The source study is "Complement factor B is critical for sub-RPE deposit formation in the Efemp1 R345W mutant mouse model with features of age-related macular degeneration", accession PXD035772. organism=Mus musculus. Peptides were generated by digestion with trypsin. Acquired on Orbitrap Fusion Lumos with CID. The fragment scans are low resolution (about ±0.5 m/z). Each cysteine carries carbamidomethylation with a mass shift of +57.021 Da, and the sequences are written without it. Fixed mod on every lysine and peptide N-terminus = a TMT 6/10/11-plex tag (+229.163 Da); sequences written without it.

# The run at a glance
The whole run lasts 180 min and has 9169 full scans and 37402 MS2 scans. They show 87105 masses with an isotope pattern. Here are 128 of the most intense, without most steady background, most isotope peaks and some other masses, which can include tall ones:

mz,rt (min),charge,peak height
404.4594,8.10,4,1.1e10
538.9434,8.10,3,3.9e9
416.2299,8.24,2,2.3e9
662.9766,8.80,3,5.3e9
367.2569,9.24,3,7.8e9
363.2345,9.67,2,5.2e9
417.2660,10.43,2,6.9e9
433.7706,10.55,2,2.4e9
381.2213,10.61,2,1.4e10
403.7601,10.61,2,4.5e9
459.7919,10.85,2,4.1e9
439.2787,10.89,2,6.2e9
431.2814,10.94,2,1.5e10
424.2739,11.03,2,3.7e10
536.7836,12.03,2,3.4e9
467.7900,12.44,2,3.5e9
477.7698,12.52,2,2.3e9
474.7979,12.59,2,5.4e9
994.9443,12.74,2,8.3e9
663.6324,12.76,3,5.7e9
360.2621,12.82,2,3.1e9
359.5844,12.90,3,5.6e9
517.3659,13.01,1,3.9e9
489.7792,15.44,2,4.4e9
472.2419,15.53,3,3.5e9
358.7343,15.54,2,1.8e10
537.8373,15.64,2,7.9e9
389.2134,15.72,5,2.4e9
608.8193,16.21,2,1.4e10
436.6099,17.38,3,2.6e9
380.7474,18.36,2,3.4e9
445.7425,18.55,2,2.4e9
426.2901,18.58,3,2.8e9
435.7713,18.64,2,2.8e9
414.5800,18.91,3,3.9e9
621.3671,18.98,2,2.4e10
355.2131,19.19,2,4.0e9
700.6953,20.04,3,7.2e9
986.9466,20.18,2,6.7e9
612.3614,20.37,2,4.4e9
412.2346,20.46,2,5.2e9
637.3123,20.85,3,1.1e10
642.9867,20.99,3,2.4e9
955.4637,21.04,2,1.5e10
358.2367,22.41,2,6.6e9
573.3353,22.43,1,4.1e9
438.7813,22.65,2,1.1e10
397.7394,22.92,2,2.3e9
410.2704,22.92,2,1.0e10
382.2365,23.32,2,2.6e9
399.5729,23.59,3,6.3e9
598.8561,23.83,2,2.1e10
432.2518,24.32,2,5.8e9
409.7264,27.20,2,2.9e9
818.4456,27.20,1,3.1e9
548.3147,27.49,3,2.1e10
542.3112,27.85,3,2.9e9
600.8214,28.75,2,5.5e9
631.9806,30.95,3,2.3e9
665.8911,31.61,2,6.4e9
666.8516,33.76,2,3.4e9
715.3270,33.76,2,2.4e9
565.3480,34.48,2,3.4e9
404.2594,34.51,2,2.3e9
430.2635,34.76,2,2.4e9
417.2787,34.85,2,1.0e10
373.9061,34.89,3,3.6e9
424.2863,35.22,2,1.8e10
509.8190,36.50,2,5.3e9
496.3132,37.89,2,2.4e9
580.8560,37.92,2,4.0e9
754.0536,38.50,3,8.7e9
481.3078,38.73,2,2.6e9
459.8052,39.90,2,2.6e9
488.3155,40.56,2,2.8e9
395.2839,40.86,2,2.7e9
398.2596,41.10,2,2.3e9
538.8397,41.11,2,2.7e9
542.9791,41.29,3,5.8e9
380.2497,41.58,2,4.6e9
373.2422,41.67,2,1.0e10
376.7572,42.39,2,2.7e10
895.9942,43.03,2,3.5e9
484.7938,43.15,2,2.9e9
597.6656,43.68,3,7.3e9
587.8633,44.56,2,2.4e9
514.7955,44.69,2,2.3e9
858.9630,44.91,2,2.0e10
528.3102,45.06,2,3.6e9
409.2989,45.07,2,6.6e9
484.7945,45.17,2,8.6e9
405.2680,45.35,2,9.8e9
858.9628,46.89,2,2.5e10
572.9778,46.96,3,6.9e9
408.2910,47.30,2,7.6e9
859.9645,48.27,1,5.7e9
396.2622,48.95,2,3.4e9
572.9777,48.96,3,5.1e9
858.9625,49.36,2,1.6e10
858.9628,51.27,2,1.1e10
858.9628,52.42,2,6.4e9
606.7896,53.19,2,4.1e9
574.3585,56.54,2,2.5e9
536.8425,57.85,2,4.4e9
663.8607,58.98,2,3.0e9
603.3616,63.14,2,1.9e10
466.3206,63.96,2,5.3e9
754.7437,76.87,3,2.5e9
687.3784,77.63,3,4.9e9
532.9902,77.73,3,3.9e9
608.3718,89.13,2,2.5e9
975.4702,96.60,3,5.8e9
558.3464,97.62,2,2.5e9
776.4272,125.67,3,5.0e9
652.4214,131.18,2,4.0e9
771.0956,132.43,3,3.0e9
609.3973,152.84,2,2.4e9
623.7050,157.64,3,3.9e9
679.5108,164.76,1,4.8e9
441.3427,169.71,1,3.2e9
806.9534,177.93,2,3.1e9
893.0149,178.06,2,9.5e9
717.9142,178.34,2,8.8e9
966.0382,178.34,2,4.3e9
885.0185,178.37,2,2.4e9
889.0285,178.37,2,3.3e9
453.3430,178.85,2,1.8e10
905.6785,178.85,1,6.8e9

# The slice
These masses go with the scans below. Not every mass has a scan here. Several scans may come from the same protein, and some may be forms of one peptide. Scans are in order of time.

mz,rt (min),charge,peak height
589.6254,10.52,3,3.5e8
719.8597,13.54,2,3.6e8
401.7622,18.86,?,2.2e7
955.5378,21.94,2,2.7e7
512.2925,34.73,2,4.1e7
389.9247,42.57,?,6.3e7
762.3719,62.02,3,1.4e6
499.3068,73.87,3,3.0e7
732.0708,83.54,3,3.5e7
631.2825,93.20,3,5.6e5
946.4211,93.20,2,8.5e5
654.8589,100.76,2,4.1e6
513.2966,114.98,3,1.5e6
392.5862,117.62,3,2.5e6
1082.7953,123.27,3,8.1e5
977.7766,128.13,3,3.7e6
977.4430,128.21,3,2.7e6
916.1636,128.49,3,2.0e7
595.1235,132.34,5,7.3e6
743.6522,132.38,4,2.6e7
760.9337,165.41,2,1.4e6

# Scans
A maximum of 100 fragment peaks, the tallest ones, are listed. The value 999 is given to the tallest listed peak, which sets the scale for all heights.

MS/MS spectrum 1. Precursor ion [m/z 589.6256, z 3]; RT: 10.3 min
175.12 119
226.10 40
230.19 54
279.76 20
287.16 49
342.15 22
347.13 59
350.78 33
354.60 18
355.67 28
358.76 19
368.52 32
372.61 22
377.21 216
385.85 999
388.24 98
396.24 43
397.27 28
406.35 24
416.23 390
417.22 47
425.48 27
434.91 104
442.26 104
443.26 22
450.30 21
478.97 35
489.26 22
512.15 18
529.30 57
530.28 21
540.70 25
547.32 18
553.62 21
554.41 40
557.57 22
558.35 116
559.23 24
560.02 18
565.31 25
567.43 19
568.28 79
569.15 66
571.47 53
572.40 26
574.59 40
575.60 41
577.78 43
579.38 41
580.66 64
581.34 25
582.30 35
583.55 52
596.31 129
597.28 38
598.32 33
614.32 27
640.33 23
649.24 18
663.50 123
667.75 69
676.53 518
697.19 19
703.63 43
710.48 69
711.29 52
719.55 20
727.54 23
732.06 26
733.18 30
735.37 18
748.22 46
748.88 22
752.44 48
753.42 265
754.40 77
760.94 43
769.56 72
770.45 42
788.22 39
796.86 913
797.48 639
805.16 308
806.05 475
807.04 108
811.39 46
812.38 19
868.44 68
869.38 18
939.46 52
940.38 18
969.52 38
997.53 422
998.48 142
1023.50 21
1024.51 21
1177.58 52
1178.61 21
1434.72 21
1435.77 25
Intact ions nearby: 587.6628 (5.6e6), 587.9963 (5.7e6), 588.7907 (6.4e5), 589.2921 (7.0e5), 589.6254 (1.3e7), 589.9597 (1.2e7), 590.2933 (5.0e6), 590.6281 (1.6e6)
First choice: GEP(ox)GPQGEP(ox)GPRGDR - 75%
From: Collagen alpha-2(VIII) chain (Col8a2, P25318), if the peptide is right
Ion assignments:
175.12 y_1
347.13 y_3
385.85 y_7++
450.30 y_8++
478.97 y_9++
676.53 y_13++
287.16 b_1
416.23 b_2
529.30 b_3
811.39 b_6
868.44 b_7
434.91 b_7++
997.53 b_8
796.86 b_14++
640.33 y_6-NH3
753.42 y_7-NH3
568.28 b_4-H2O
388.24 a_2
558.35 a_4
417.22 b_2 isotope
530.28 b_3 isotope
754.40 y_7-NH3 isotope
812.38 b_6 isotope
869.38 b_7 isotope
998.48 b_8 isotope

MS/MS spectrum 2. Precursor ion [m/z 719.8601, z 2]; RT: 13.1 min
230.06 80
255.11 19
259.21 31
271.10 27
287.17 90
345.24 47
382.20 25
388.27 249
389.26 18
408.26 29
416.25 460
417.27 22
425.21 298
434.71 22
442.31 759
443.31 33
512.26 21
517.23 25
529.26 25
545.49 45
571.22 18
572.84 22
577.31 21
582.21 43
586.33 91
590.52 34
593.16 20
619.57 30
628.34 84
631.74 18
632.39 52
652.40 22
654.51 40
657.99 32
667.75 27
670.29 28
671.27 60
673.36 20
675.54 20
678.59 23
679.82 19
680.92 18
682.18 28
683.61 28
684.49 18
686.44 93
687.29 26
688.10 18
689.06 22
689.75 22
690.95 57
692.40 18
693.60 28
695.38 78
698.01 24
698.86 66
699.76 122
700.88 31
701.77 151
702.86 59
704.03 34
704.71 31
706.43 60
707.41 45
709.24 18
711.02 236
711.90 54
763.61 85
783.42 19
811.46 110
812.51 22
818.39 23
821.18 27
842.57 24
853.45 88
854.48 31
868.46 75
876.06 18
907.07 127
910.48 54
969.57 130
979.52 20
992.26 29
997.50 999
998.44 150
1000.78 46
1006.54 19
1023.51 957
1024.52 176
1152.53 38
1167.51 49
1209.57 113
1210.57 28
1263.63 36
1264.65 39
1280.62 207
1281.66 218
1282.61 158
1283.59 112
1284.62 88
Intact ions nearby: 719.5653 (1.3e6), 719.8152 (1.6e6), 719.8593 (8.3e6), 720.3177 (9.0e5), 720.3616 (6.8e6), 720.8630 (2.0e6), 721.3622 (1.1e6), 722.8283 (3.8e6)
First choice: GEP(ox)GPQGEP(ox)GPR - 70%
From: Collagen alpha-2(VIII) chain (Col8a2, P25318), if the peptide is right
Ion assignments:
442.31 y_4
628.34 y_6
853.45 y_8
910.48 y_9
1023.51 y_10
1152.53 y_11
287.17 b_1
416.25 b_2
529.26 b_3
586.33 b_4
811.46 b_6
868.46 b_7
997.50 b_8
1167.51 b_10
1264.65 b_11
425.21 y_4-NH3
979.52 b_8-H2O
259.21 a_1
388.27 a_2
711.02 prec-H2O++
417.27 b_2 isotope
443.31 y_4 isotope
812.51 b_6 isotope
854.48 y_8 isotope
998.44 b_8 isotope
1024.52 y_10 isotope

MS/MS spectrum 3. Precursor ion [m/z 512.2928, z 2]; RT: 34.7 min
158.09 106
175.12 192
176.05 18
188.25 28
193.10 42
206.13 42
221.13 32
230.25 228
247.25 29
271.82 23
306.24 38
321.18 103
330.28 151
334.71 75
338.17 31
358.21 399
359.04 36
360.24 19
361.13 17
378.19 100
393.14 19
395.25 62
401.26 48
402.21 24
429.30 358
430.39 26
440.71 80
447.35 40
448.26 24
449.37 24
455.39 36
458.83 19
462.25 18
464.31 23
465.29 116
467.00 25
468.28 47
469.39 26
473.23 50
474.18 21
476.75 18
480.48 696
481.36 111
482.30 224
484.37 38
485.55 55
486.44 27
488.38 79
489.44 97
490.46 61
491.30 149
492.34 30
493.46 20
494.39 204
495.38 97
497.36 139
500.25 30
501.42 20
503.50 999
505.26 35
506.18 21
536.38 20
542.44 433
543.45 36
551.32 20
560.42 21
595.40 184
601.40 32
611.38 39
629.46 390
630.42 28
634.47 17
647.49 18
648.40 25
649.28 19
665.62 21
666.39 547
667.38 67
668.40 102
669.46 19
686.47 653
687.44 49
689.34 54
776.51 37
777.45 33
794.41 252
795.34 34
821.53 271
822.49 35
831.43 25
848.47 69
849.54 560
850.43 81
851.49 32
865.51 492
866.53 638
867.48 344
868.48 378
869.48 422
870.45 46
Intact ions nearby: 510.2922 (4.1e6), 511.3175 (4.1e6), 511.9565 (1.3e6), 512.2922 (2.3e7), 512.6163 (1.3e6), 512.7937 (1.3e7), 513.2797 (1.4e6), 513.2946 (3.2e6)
First choice: QALSGYR - 99%
From: Protein downstream neighbor of Son (Donson, Q9QXP4) (or a close relative)
Ion assignments:
175.12 y_1
338.17 y_2
395.25 y_3
482.30 y_4
595.40 y_5
666.39 y_6
358.21 b_1
429.30 b_2
542.44 b_3
629.46 b_4
686.47 b_5
849.54 b_6
158.09 y_1-NH3
321.18 y_2-NH3
378.19 y_3-NH3
464.31 y_4-H2O
465.29 y_4-NH3
648.40 y_6-H2O
611.38 b_4-H2O
668.40 b_5-H2O
831.43 b_6-H2O
330.28 a_1
401.26 a_2
601.40 a_4
821.53 a_6
503.50 prec-H2O++
359.04 b_1 isotope
430.39 b_2 isotope
543.45 b_3 isotope
630.42 b_4 isotope
667.38 y_6 isotope
687.44 b_5 isotope
850.43 b_6 isotope

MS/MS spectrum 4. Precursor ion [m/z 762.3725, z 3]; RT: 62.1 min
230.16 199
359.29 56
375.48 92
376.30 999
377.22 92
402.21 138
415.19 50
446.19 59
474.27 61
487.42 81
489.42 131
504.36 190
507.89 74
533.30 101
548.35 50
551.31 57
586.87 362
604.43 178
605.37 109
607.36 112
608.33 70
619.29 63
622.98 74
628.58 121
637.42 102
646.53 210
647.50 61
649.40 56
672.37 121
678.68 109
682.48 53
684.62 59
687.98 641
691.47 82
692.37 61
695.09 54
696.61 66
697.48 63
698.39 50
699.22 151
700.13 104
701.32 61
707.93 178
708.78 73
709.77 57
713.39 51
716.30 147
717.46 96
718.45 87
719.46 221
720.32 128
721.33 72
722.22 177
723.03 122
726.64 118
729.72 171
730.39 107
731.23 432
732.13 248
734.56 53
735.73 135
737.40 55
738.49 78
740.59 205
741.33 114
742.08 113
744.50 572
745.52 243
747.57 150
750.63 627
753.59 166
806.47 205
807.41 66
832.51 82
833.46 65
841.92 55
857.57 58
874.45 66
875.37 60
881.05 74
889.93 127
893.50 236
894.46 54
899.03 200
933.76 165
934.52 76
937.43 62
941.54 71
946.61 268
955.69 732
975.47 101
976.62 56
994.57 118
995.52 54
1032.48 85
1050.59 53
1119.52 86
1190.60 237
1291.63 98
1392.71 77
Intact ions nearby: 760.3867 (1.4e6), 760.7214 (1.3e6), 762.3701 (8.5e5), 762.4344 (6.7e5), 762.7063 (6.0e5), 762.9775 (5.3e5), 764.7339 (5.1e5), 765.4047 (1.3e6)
First choice: ESPESDTGSATTSSDDIK - 99%
From: BTB/POZ domain-containing protein 8 (Btbd8, D3YUB6)
Ion assignments:
376.30 y_1
489.42 y_2
604.43 y_3
719.46 y_4
806.47 y_5
893.50 y_6
994.57 y_7
548.35 y_8++
446.19 b_2
672.37 b_4
874.45 b_6
975.47 b_7
1032.48 b_8
1119.52 b_9
1190.60 b_10
1291.63 b_11
646.53 b_11++
1392.71 b_12
740.59 b_13++
899.03 b_16++
955.69 b_17++
741.33 b_5-H2O
551.31 b_9-H2O++
586.87 b_10-H2O++
637.42 b_11-H2O++
687.98 b_12-H2O++
731.23 b_13-H2O++
832.51 b_15-H2O++
889.93 b_16-H2O++
946.61 b_17-H2O++
377.22 y_1 isotope
720.32 y_4 isotope
894.46 y_6 isotope
995.52 y_7 isotope

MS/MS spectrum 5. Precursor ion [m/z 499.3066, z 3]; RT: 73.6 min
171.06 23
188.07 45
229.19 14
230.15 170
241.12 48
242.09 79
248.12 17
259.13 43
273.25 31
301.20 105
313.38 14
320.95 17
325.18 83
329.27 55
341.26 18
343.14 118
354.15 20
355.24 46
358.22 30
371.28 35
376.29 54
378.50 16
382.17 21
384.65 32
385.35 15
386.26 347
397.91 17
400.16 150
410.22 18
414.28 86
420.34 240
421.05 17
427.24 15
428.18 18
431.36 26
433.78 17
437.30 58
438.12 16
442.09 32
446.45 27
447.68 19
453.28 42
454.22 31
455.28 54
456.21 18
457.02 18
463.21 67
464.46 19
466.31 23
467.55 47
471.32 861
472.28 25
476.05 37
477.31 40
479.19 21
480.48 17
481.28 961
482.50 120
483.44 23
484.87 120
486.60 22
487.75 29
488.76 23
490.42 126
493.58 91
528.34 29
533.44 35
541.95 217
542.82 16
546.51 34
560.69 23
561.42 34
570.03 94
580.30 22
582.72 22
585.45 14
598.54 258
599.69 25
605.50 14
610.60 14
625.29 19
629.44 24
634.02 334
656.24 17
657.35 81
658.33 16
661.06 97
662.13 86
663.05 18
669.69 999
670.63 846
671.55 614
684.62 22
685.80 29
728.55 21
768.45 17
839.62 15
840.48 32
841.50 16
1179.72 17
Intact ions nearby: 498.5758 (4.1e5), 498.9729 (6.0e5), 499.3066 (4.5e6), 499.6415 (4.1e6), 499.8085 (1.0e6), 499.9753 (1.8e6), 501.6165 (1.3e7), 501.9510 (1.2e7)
First choice: ALNELGRHK - 90%
From: Zinc finger CCCH type containing 7B (Zc3h7b, F8VPP8)
Ion assignments:
376.29 y_1
669.69 y_3
420.34 y_5++
484.87 y_6++
541.95 y_7++
598.54 y_8++
301.20 b_1
528.34 b_3
657.35 b_4
329.27 b_4++
358.22 y_1-H2O
273.25 a_1
414.28 b_2 or b_6++
493.58 prec-H2O+++
658.33 b_4 isotope

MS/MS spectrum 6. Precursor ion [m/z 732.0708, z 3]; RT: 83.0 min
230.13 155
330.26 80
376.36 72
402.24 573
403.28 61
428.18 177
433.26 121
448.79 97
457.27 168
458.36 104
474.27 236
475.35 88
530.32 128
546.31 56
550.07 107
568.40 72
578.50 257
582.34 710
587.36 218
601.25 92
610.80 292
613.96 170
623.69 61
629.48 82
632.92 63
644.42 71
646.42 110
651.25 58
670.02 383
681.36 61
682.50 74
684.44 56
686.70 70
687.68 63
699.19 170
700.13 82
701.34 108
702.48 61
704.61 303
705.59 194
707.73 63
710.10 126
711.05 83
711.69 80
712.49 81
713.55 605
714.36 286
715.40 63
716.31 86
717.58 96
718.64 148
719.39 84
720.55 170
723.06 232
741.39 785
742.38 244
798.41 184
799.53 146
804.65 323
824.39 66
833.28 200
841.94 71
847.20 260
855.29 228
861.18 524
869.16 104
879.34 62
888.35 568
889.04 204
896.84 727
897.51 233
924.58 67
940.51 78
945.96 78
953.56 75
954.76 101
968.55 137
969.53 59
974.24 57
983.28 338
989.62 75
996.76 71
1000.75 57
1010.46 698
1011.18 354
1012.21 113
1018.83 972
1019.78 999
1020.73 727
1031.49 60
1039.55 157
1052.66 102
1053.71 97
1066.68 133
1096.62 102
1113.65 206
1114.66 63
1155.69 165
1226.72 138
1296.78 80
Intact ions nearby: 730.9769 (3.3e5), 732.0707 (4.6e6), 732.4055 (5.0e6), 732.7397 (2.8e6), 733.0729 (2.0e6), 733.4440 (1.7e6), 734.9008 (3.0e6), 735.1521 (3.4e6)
First choice: GDQGPNGLAGKPGLP(ox)GER - 70%
From: Collagen alpha-2(VIII) chain (Col8a2, P25318), if the peptide is right
Ion assignments:
474.27 y_4
644.42 y_6
741.39 y_7
1155.69 y_9
578.50 y_9++
1226.72 y_10
613.96 y_10++
699.19 y_12++
833.28 y_15++
896.84 y_16++
954.76 y_17++
402.24 b_2
530.32 b_3
684.44 b_5
798.41 b_6
855.29 b_7
968.55 b_8
1039.55 b_9
1096.62 b_10
861.18 b_14++
1010.46 b_17++
457.27 y_4-NH3
718.64 b_11-H2O++
940.51 a_8
587.36 y_5 or b_4
804.65 y_14++ or b_13++
403.28 b_2 isotope
475.35 y_4 isotope
742.38 y_7 isotope
969.53 b_8 isotope

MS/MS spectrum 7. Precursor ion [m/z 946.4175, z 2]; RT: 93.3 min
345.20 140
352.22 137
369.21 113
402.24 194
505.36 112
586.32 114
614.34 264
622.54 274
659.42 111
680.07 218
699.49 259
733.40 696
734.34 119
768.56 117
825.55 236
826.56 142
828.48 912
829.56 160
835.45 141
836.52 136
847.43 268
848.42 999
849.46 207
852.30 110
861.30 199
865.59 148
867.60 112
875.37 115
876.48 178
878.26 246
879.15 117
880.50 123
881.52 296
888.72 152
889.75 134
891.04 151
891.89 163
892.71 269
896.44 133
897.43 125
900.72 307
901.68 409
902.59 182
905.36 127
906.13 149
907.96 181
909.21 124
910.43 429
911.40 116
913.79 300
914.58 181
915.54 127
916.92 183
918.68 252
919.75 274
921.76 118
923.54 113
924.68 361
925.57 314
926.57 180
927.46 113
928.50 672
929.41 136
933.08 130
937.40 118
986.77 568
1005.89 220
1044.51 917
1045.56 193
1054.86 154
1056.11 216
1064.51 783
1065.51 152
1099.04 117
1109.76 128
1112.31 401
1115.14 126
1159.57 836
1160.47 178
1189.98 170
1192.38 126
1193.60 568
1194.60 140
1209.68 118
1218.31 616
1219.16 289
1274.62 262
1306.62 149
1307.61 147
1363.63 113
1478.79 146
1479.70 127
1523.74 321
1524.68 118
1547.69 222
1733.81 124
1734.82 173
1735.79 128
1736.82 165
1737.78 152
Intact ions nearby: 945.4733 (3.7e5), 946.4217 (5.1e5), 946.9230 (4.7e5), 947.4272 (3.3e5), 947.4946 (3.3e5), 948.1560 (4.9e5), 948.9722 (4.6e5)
First choice: DCLDDTDEIGCPPR - 99%
From: Low-density lipoprotein receptor-related protein 2 (Lrp2, A2ARV4)
Ion assignments:
369.21 y_3
586.32 y_5
699.49 y_6
828.48 y_7
1044.51 y_9
1159.57 y_10
1274.62 y_11
1547.69 y_13
345.20 b_1
505.36 b_2
733.40 b_4
848.42 b_5
1064.51 b_7
1193.60 b_8
1306.62 b_9
1363.63 b_10
1523.74 b_11
352.22 y_3-NH3
937.40 prec-H2O++
734.34 b_4 isotope
829.56 y_7 isotope
849.46 b_5 isotope
1045.56 y_9 isotope
1065.51 b_7 isotope
1160.47 y_10 isotope
1194.60 b_8 isotope
1307.61 b_9 isotope
1524.68 b_11 isotope

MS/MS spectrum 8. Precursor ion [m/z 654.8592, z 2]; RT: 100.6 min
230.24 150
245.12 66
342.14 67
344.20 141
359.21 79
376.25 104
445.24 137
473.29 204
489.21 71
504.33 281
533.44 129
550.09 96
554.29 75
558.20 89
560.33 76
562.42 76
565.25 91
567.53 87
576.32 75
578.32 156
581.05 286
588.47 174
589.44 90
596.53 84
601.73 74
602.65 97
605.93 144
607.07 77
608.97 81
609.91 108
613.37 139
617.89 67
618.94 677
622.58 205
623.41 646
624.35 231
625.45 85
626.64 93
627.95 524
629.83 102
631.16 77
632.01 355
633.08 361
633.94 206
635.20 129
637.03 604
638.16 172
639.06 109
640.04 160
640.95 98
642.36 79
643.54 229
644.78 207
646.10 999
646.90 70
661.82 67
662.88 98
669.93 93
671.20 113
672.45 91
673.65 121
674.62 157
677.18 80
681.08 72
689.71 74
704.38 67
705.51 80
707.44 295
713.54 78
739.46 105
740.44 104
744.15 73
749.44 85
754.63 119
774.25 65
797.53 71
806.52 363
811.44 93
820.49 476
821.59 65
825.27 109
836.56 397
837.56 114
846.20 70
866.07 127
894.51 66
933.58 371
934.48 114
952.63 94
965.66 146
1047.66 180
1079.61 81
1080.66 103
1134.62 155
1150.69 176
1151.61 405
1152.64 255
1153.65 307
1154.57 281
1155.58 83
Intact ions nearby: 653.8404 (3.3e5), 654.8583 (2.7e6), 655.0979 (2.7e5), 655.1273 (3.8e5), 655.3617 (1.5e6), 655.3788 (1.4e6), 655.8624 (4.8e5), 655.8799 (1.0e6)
First choice: NESFLLNSR - 99%
From: BTB/POZ domain-containing protein 8 (Btbd8, D3YUB6)
Ion assignments:
376.25 y_3
489.21 y_4
749.44 y_6
836.56 y_7
965.66 y_8
344.20 b_1
473.29 b_2
560.33 b_3
707.44 b_4
820.49 b_5
933.58 b_6
1047.66 b_7
1134.62 b_8
359.21 y_3-NH3
445.24 a_2
646.10 prec-H2O++
821.59 b_5 isotope
837.56 y_7 isotope
934.48 b_6 isotope

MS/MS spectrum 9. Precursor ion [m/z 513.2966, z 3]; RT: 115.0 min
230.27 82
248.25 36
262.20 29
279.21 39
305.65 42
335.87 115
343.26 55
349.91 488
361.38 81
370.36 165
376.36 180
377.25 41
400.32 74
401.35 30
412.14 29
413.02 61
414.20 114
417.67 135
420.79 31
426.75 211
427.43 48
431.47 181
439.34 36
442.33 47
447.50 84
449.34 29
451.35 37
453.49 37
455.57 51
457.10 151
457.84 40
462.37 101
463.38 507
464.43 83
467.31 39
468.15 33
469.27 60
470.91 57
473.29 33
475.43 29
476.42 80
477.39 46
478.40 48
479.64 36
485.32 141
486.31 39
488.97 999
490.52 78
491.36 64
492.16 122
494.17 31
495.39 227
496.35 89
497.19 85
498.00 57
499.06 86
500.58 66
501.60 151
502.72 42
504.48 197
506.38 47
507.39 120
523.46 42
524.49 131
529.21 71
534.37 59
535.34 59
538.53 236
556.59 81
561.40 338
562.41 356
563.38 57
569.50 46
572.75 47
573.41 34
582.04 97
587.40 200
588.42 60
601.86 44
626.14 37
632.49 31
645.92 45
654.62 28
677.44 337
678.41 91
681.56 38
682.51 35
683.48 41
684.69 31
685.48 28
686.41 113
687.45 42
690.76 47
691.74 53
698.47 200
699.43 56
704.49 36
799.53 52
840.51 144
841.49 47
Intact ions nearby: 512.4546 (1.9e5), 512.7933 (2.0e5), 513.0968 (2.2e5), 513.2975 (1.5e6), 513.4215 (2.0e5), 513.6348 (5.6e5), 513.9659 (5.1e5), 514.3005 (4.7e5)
First choice: IFAHYDVSK - 99%
From: Secretagogin (Scgn, Q91WD9)
Ion assignments:
376.36 y_1
463.38 y_2
562.41 y_3
677.44 y_4
840.51 y_5
343.26 b_1
561.40 b_3
698.47 b_4
349.91 b_4++
431.47 b_5++
488.97 b_6++
538.53 b_7++
582.04 b_8++
462.37 a_2
507.39 prec-H2O+++
377.25 y_1 isotope
464.43 y_2 isotope
563.38 y_3 isotope
678.41 y_4 isotope
699.43 b_4 isotope
841.49 y_5 isotope

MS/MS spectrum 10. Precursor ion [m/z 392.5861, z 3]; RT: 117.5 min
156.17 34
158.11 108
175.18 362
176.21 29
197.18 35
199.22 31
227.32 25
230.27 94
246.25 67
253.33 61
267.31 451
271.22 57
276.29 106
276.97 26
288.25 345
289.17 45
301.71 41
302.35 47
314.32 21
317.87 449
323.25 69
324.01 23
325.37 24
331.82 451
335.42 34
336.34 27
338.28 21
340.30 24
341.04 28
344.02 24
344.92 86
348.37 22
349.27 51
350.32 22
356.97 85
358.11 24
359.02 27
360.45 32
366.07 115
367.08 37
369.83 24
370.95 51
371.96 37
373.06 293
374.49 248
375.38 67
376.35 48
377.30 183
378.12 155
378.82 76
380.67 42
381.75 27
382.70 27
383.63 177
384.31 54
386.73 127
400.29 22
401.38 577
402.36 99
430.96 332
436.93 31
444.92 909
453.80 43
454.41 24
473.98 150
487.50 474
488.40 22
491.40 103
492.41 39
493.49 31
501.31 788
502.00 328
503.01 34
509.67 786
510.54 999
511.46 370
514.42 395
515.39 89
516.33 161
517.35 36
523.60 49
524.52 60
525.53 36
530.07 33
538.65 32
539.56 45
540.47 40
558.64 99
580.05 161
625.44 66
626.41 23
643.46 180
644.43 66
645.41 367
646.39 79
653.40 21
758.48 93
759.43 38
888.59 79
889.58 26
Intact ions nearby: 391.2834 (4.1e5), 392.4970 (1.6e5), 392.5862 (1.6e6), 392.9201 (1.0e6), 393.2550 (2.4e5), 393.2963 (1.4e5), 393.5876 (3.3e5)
First choice: FREILLR - 99%
From: Secretagogin (Scgn, Q91WD9)
Ion assignments:
175.18 y_1
288.25 y_2
401.38 y_3
514.42 y_4
643.46 y_5
400.29 y_6++
377.30 b_1
331.82 b_3++
888.59 b_5
444.92 b_5++
501.31 b_6++
158.11 y_1-NH3
384.31 y_3-NH3
516.33 b_2-NH3
645.41 b_3-NH3
758.48 b_4-NH3
349.27 a_1
267.31 b_2++ or y_6+++
386.73 prec-H2O+++
402.36 y_3 isotope
517.35 b_2-NH3 isotope
646.39 b_3-NH3 isotope
759.43 b_4-NH3 isotope
889.58 b_5 isotope

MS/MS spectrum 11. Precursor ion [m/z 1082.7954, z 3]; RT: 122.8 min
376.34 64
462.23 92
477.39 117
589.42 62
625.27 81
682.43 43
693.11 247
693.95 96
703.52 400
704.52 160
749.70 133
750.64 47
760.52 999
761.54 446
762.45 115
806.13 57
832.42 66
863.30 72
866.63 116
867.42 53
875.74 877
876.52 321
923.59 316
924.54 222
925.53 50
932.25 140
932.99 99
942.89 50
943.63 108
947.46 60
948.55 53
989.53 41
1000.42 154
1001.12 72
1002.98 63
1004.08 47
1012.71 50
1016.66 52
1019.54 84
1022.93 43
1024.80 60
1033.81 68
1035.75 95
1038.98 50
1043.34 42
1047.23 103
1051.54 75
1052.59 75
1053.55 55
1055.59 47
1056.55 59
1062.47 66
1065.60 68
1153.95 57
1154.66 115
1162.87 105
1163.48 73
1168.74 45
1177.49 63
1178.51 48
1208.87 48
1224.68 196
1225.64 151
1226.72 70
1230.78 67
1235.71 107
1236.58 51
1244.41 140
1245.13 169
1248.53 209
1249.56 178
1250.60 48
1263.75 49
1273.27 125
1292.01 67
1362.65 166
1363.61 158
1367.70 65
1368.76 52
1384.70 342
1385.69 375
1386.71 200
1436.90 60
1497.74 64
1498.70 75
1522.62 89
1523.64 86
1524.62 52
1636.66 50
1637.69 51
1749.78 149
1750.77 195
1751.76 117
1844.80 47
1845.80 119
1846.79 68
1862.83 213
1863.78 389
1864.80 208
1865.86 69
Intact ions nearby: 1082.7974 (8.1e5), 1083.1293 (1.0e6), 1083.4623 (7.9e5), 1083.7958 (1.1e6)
First choice: EDDGGEDDDANCNLICGDEYGPETK - 99%
From: ATP-dependent RNA helicase A (Dhx9, O70133)
Ion assignments:
376.34 y_1
477.39 y_2
703.52 y_4
760.52 y_5
923.59 y_6
1052.59 y_7
1224.68 y_9
1384.70 y_10
693.11 y_10++
1497.74 y_11
749.70 y_11++
806.13 y_12++
1000.42 y_15++
1035.75 y_16++
832.42 b_6
947.46 b_7
1062.47 b_8
1177.49 b_9
1248.53 b_10
1362.65 b_11
1522.62 b_12
1636.66 b_13
1749.78 b_14
875.74 b_14++
1862.83 b_15
932.25 b_15++
1162.87 b_19++
1244.41 b_20++
1385.69 b_23++
1367.70 y_10-NH3
866.63 b_14-H2O++
1844.80 b_15-H2O
1845.80 b_15-NH3
1002.98 b_16-H2O++
704.52 y_4 isotope
761.54 y_5 isotope
924.54 y_6 isotope
1053.55 y_7 isotope
1178.51 b_9 isotope
1225.64 y_9 isotope
1249.56 b_10 isotope
1363.61 b_11 isotope
1368.76 y_10-NH3 isotope
1523.64 b_12 isotope
1637.69 b_13 isotope
1750.77 b_14 isotope
1846.79 b_15-NH3 isotope

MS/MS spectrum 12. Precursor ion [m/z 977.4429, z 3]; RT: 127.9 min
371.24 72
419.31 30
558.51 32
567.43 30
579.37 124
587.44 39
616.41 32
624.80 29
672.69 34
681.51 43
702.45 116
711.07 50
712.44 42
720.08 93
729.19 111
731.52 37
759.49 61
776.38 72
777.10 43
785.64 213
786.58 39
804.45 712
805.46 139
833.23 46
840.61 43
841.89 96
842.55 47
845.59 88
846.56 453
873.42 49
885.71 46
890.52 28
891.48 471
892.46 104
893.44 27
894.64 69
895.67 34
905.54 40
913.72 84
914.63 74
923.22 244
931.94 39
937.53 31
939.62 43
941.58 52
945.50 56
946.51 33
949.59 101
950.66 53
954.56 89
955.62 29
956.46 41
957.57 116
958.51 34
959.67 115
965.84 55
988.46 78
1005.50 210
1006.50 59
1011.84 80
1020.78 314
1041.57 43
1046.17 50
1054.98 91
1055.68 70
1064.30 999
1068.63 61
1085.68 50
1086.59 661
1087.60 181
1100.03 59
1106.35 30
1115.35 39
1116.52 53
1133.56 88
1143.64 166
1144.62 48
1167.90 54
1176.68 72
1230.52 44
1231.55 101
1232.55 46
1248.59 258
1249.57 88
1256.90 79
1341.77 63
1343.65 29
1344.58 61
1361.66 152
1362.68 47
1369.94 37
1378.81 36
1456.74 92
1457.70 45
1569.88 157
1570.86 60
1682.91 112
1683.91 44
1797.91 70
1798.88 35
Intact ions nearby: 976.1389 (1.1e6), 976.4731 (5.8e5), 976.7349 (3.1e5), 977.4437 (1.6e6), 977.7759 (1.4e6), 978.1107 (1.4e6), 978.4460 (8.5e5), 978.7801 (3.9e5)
First choice: VEEDGPTEGPTDILDQNSPQCEDR - 99%
From: Leucine-rich repeat flightless-interacting protein 1 (Lrrfip1, Q3UZ39)
Ion assignments:
419.31 y_3
579.37 y_4
804.45 y_6
891.48 y_7
1005.50 y_8
1133.56 y_9
1248.59 y_10
624.80 y_10++
1361.66 y_11
894.64 y_15++
923.22 y_16++
587.44 b_3
702.45 b_4
759.49 b_5
957.57 b_7
1143.64 b_9
1341.77 b_11
1456.74 b_12
1569.88 b_13
785.64 b_13++
1682.91 b_14
841.89 b_14++
1797.91 b_15
1020.78 b_17++
1064.30 b_18++
1176.68 b_20++
1378.81 b_23++
873.42 y_7-H2O
988.46 y_8-NH3
1116.52 y_9-NH3
1231.55 y_10-NH3
1343.65 y_11-H2O
939.62 b_7-H2O
1068.63 b_8-H2O
720.08 b_12-H2O++
890.52 b_15-H2O++
954.56 b_16-H2O++
1011.84 b_17-H2O++
731.52 a_5
729.19 b_12++ or y_12-H2O++
1086.59 b_8 or y_19++
805.46 y_6 isotope
892.46 y_7 isotope
958.51 b_7 isotope
1006.50 y_8 isotope
1144.62 b_9 isotope
1232.55 y_10-NH3 isotope
1249.57 y_10 isotope
1362.68 y_11 isotope
1570.86 b_13 isotope
1683.91 b_14 isotope
1798.88 b_15 isotope

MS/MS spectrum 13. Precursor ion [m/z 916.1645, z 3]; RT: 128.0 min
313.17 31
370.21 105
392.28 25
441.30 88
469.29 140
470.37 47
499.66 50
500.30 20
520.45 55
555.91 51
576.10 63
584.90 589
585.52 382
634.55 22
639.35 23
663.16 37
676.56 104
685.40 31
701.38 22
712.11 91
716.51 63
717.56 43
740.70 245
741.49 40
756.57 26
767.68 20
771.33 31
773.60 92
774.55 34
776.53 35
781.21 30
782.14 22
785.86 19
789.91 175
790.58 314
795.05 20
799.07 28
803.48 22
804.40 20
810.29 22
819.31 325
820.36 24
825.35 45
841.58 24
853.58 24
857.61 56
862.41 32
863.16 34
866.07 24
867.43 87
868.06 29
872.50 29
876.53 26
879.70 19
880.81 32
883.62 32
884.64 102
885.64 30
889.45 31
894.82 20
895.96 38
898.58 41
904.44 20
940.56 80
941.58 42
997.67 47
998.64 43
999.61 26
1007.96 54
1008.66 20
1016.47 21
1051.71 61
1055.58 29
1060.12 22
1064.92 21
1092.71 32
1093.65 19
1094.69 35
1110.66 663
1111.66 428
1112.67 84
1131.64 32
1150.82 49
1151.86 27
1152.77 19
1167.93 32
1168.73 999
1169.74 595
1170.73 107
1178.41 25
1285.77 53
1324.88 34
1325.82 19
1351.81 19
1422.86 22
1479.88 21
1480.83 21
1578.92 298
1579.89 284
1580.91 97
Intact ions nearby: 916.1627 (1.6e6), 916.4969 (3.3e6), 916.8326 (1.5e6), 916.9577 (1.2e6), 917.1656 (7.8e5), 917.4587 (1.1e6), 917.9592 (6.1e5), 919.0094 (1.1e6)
First choice: GP(ox)P(ox)GVDGVGIP(ox)GAAGVP(ox)GPQGP(ox)VGAK - 35%
From: Collagen alpha-2(VIII) chain (Col8a2, P25318), if the peptide is right
Ion assignments:
716.51 y_5
773.60 y_6
1055.58 y_9
1168.73 y_10
584.90 y_10++
1324.88 y_12
819.31 y_16++
841.58 b_7
940.56 b_8
997.67 b_9
1110.66 b_10
1351.81 b_13
676.56 b_13++
1422.86 b_14
712.11 b_14++
1479.88 b_15
740.70 b_15++
1578.92 b_16
789.91 b_16++
883.62 y_7-H2O
884.64 y_7-NH3
1092.71 b_10-H2O
774.55 y_6 isotope
885.64 y_7-NH3 isotope
941.58 b_8 isotope
1093.65 b_10-H2O isotope
1111.66 b_10 isotope
1169.74 y_10 isotope
1325.82 y_12 isotope
1480.83 b_15 isotope
1579.89 b_16 isotope

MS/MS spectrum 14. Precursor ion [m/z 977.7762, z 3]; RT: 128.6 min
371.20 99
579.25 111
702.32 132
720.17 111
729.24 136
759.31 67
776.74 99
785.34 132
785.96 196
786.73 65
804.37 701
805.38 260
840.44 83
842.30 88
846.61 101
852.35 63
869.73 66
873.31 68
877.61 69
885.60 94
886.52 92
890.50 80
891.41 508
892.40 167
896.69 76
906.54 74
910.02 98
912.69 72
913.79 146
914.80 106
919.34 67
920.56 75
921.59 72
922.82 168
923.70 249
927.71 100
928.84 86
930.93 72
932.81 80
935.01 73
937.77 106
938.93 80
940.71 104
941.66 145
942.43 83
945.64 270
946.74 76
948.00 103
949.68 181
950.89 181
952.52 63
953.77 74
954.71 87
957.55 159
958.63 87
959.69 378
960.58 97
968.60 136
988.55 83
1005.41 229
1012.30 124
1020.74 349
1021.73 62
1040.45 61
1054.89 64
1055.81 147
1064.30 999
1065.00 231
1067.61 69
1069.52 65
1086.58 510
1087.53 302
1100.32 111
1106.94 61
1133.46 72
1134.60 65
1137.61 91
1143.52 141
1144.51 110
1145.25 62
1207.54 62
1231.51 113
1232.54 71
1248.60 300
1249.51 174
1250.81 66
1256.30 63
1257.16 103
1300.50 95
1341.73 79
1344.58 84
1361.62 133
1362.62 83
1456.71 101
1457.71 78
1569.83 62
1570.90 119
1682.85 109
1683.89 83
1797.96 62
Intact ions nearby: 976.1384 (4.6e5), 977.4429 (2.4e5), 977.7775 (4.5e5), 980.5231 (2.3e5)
First choice: VEEDGPTEGPTDILDQNSPQCEDR picked at isotope +1 - 99%
From: Leucine-rich repeat flightless-interacting protein 1 (Lrrfip1, Q3UZ39)
Ion assignments:
579.25 y_4
804.37 y_6
891.41 y_7
1005.41 y_8
1133.46 y_9
1248.60 y_10
1361.62 y_11
922.82 y_16++
702.32 b_4
759.31 b_5
957.55 b_7
1143.52 b_9
1341.73 b_11
1456.71 b_12
1569.83 b_13
785.34 b_13++
1682.85 b_14
842.30 b_14++
1797.96 b_15
1020.74 b_17++
1064.30 b_18++
873.31 y_7-H2O
1231.51 y_10-NH3
1344.58 y_11-NH3
885.60 y_15-H2O++
890.50 b_15-H2O++
954.71 b_16-H2O++
1086.58 b_8 or y_19++
805.38 y_6 isotope
892.40 y_7 isotope
958.63 b_7 isotope
1134.60 y_9 isotope
1144.51 b_9 isotope
1232.54 y_10-NH3 isotope
1249.51 y_10 isotope
1362.62 y_11 isotope
1683.89 b_14 isotope

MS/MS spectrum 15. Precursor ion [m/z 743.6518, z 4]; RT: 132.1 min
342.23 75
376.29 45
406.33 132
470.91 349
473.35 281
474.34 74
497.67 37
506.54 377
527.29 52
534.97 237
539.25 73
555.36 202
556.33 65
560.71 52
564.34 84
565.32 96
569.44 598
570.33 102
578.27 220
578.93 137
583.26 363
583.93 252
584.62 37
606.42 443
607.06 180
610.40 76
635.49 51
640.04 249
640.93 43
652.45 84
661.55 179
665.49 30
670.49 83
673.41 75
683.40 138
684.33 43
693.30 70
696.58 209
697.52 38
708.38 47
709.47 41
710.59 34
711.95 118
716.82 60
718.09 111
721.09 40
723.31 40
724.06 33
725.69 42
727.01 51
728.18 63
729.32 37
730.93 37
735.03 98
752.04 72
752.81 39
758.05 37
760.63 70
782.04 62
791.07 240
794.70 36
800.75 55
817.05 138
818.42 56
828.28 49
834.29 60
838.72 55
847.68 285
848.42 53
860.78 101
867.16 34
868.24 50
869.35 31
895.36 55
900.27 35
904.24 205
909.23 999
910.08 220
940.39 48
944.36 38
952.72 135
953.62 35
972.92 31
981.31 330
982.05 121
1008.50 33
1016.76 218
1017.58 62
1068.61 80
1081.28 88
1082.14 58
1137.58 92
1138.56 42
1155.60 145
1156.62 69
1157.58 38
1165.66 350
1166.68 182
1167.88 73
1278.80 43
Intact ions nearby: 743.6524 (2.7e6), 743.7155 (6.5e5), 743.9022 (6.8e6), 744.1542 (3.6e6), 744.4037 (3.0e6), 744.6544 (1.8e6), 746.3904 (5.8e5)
First choice: TSHQQEAGSPSLQLLPSIEEHPK - 99%
From: Myosin-binding protein H-like (Mybphl, Q5FW53)
Ion assignments:
376.29 y_1
473.35 y_2
610.40 y_3
1068.61 y_7
1165.66 y_8
583.26 y_8++
1278.80 y_9
640.04 y_9++
696.58 y_10++
760.63 y_11++
817.05 y_12++
860.78 y_13++
909.23 y_14++
606.42 y_14+++
981.31 y_16++
1016.76 y_17++
1081.28 y_18++
555.36 b_3
683.40 b_4
406.33 b_5++
470.91 b_6++
506.54 b_7++
1155.60 b_9
578.27 b_9++
670.49 b_11++
727.01 b_12++
791.07 b_13++
847.68 b_14++
904.24 b_15++
1137.58 b_9-H2O
661.55 b_11-H2O++
718.09 b_12-H2O++
534.97 b_8++ or y_7++
952.72 y_15++ or b_16++
474.34 y_2 isotope
556.33 b_3 isotope
684.33 b_4 isotope
1156.62 b_9 isotope
1166.68 y_8 isotope

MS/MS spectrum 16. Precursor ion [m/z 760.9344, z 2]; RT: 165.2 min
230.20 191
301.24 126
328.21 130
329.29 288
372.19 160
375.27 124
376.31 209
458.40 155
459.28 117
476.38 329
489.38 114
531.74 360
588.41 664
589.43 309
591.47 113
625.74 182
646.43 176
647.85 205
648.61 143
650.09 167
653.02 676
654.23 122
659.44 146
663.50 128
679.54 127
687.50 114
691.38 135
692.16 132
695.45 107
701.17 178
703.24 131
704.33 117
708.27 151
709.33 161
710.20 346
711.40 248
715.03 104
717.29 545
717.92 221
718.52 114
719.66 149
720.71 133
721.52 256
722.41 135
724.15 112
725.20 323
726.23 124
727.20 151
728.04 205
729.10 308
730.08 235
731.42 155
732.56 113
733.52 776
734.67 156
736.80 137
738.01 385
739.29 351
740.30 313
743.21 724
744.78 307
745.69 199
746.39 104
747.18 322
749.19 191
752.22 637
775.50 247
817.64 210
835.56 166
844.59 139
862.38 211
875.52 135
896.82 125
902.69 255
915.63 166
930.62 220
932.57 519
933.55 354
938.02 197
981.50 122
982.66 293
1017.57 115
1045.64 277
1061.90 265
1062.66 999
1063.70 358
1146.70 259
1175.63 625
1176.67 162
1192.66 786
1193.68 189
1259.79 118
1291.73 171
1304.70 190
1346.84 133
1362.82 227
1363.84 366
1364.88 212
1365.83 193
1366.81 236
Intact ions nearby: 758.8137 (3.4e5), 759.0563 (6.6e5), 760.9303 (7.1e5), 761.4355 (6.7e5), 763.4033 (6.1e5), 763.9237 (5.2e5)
First choice: VFLGNGISELSR - 99%
From: tRNA (cytosine(72)-C(5))-methyltransferase NSUN6 (Nsun6, Q7TS68)
Ion assignments:
375.27 y_3
591.47 y_5
875.52 y_8
932.57 y_9
1045.64 y_10
1192.66 y_11
329.29 b_1
476.38 b_2
646.43 b_4
817.64 b_6
930.62 b_7
1017.57 b_8
1146.70 b_9
1259.79 b_10
1346.84 b_11
458.40 b_2-H2O
301.24 a_1
752.22 prec-H2O++
933.55 y_9 isotope
1193.68 y_11 isotope

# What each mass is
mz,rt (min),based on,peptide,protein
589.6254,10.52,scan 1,GEP(ox)GPQGEP(ox)GPRGDR (uncertain),"Col8a2, if the peptide is right"
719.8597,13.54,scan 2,GEP(ox)GPQGEP(ox)GPR (uncertain),"Col8a2, if the peptide is right"
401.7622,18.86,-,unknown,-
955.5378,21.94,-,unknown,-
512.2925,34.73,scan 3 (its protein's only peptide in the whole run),QALSGYR,Donson (or a close relative) (rests on one peptide)
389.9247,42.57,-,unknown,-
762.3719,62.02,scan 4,ESPESDTGSATTSSDDIK,Btbd8
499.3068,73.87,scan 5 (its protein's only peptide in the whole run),ALNELGRHK,Zc3h7b (rests on one peptide)
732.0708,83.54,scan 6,GDQGPNGLAGKPGLP(ox)GER (uncertain),"Col8a2, if the peptide is right"
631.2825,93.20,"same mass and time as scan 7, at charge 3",DCLDDTDEIGCPPR,Lrp2
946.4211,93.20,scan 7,DCLDDTDEIGCPPR,Lrp2
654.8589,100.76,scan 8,NESFLLNSR,Btbd8
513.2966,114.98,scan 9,IFAHYDVSK,Scgn
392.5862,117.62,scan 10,FREILLR,Scgn
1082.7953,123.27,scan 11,EDDGGEDDDANCNLICGDEYGPETK,Dhx9
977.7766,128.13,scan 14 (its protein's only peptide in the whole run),VEEDGPTEGPTDILDQNSPQCEDR picked at isotope +1,Lrrfip1 (rests on one peptide)
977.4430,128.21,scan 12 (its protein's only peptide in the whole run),VEEDGPTEGPTDILDQNSPQCEDR,Lrrfip1 (rests on one peptide)
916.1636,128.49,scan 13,GP(ox)P(ox)GVDGVGIP(ox)GAAGVP(ox)GPQGP(ox)VGAK (only a guess),"Col8a2, if the peptide is right"
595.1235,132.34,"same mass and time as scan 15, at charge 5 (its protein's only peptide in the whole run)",TSHQQEAGSPSLQLLPSIEEHPK,Mybphl (rests on one peptide)
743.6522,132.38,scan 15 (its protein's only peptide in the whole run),TSHQQEAGSPSLQLLPSIEEHPK,Mybphl (rests on one peptide)
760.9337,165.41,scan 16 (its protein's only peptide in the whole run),VFLGNGISELSR,Nsun6 (rests on one peptide)

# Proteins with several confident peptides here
- Scans 4 and 8: 2 peptides of BTB/POZ domain-containing protein 8 (Btbd8, D3YUB6). These scans cover residues 1206-1223 and 1469-1477 of its 1751 residues.
- Scans 9 and 10: 2 peptides of Secretagogin (Scgn, Q91WD9). These scans cover residues 205-213 and 245-251 of its 276 residues.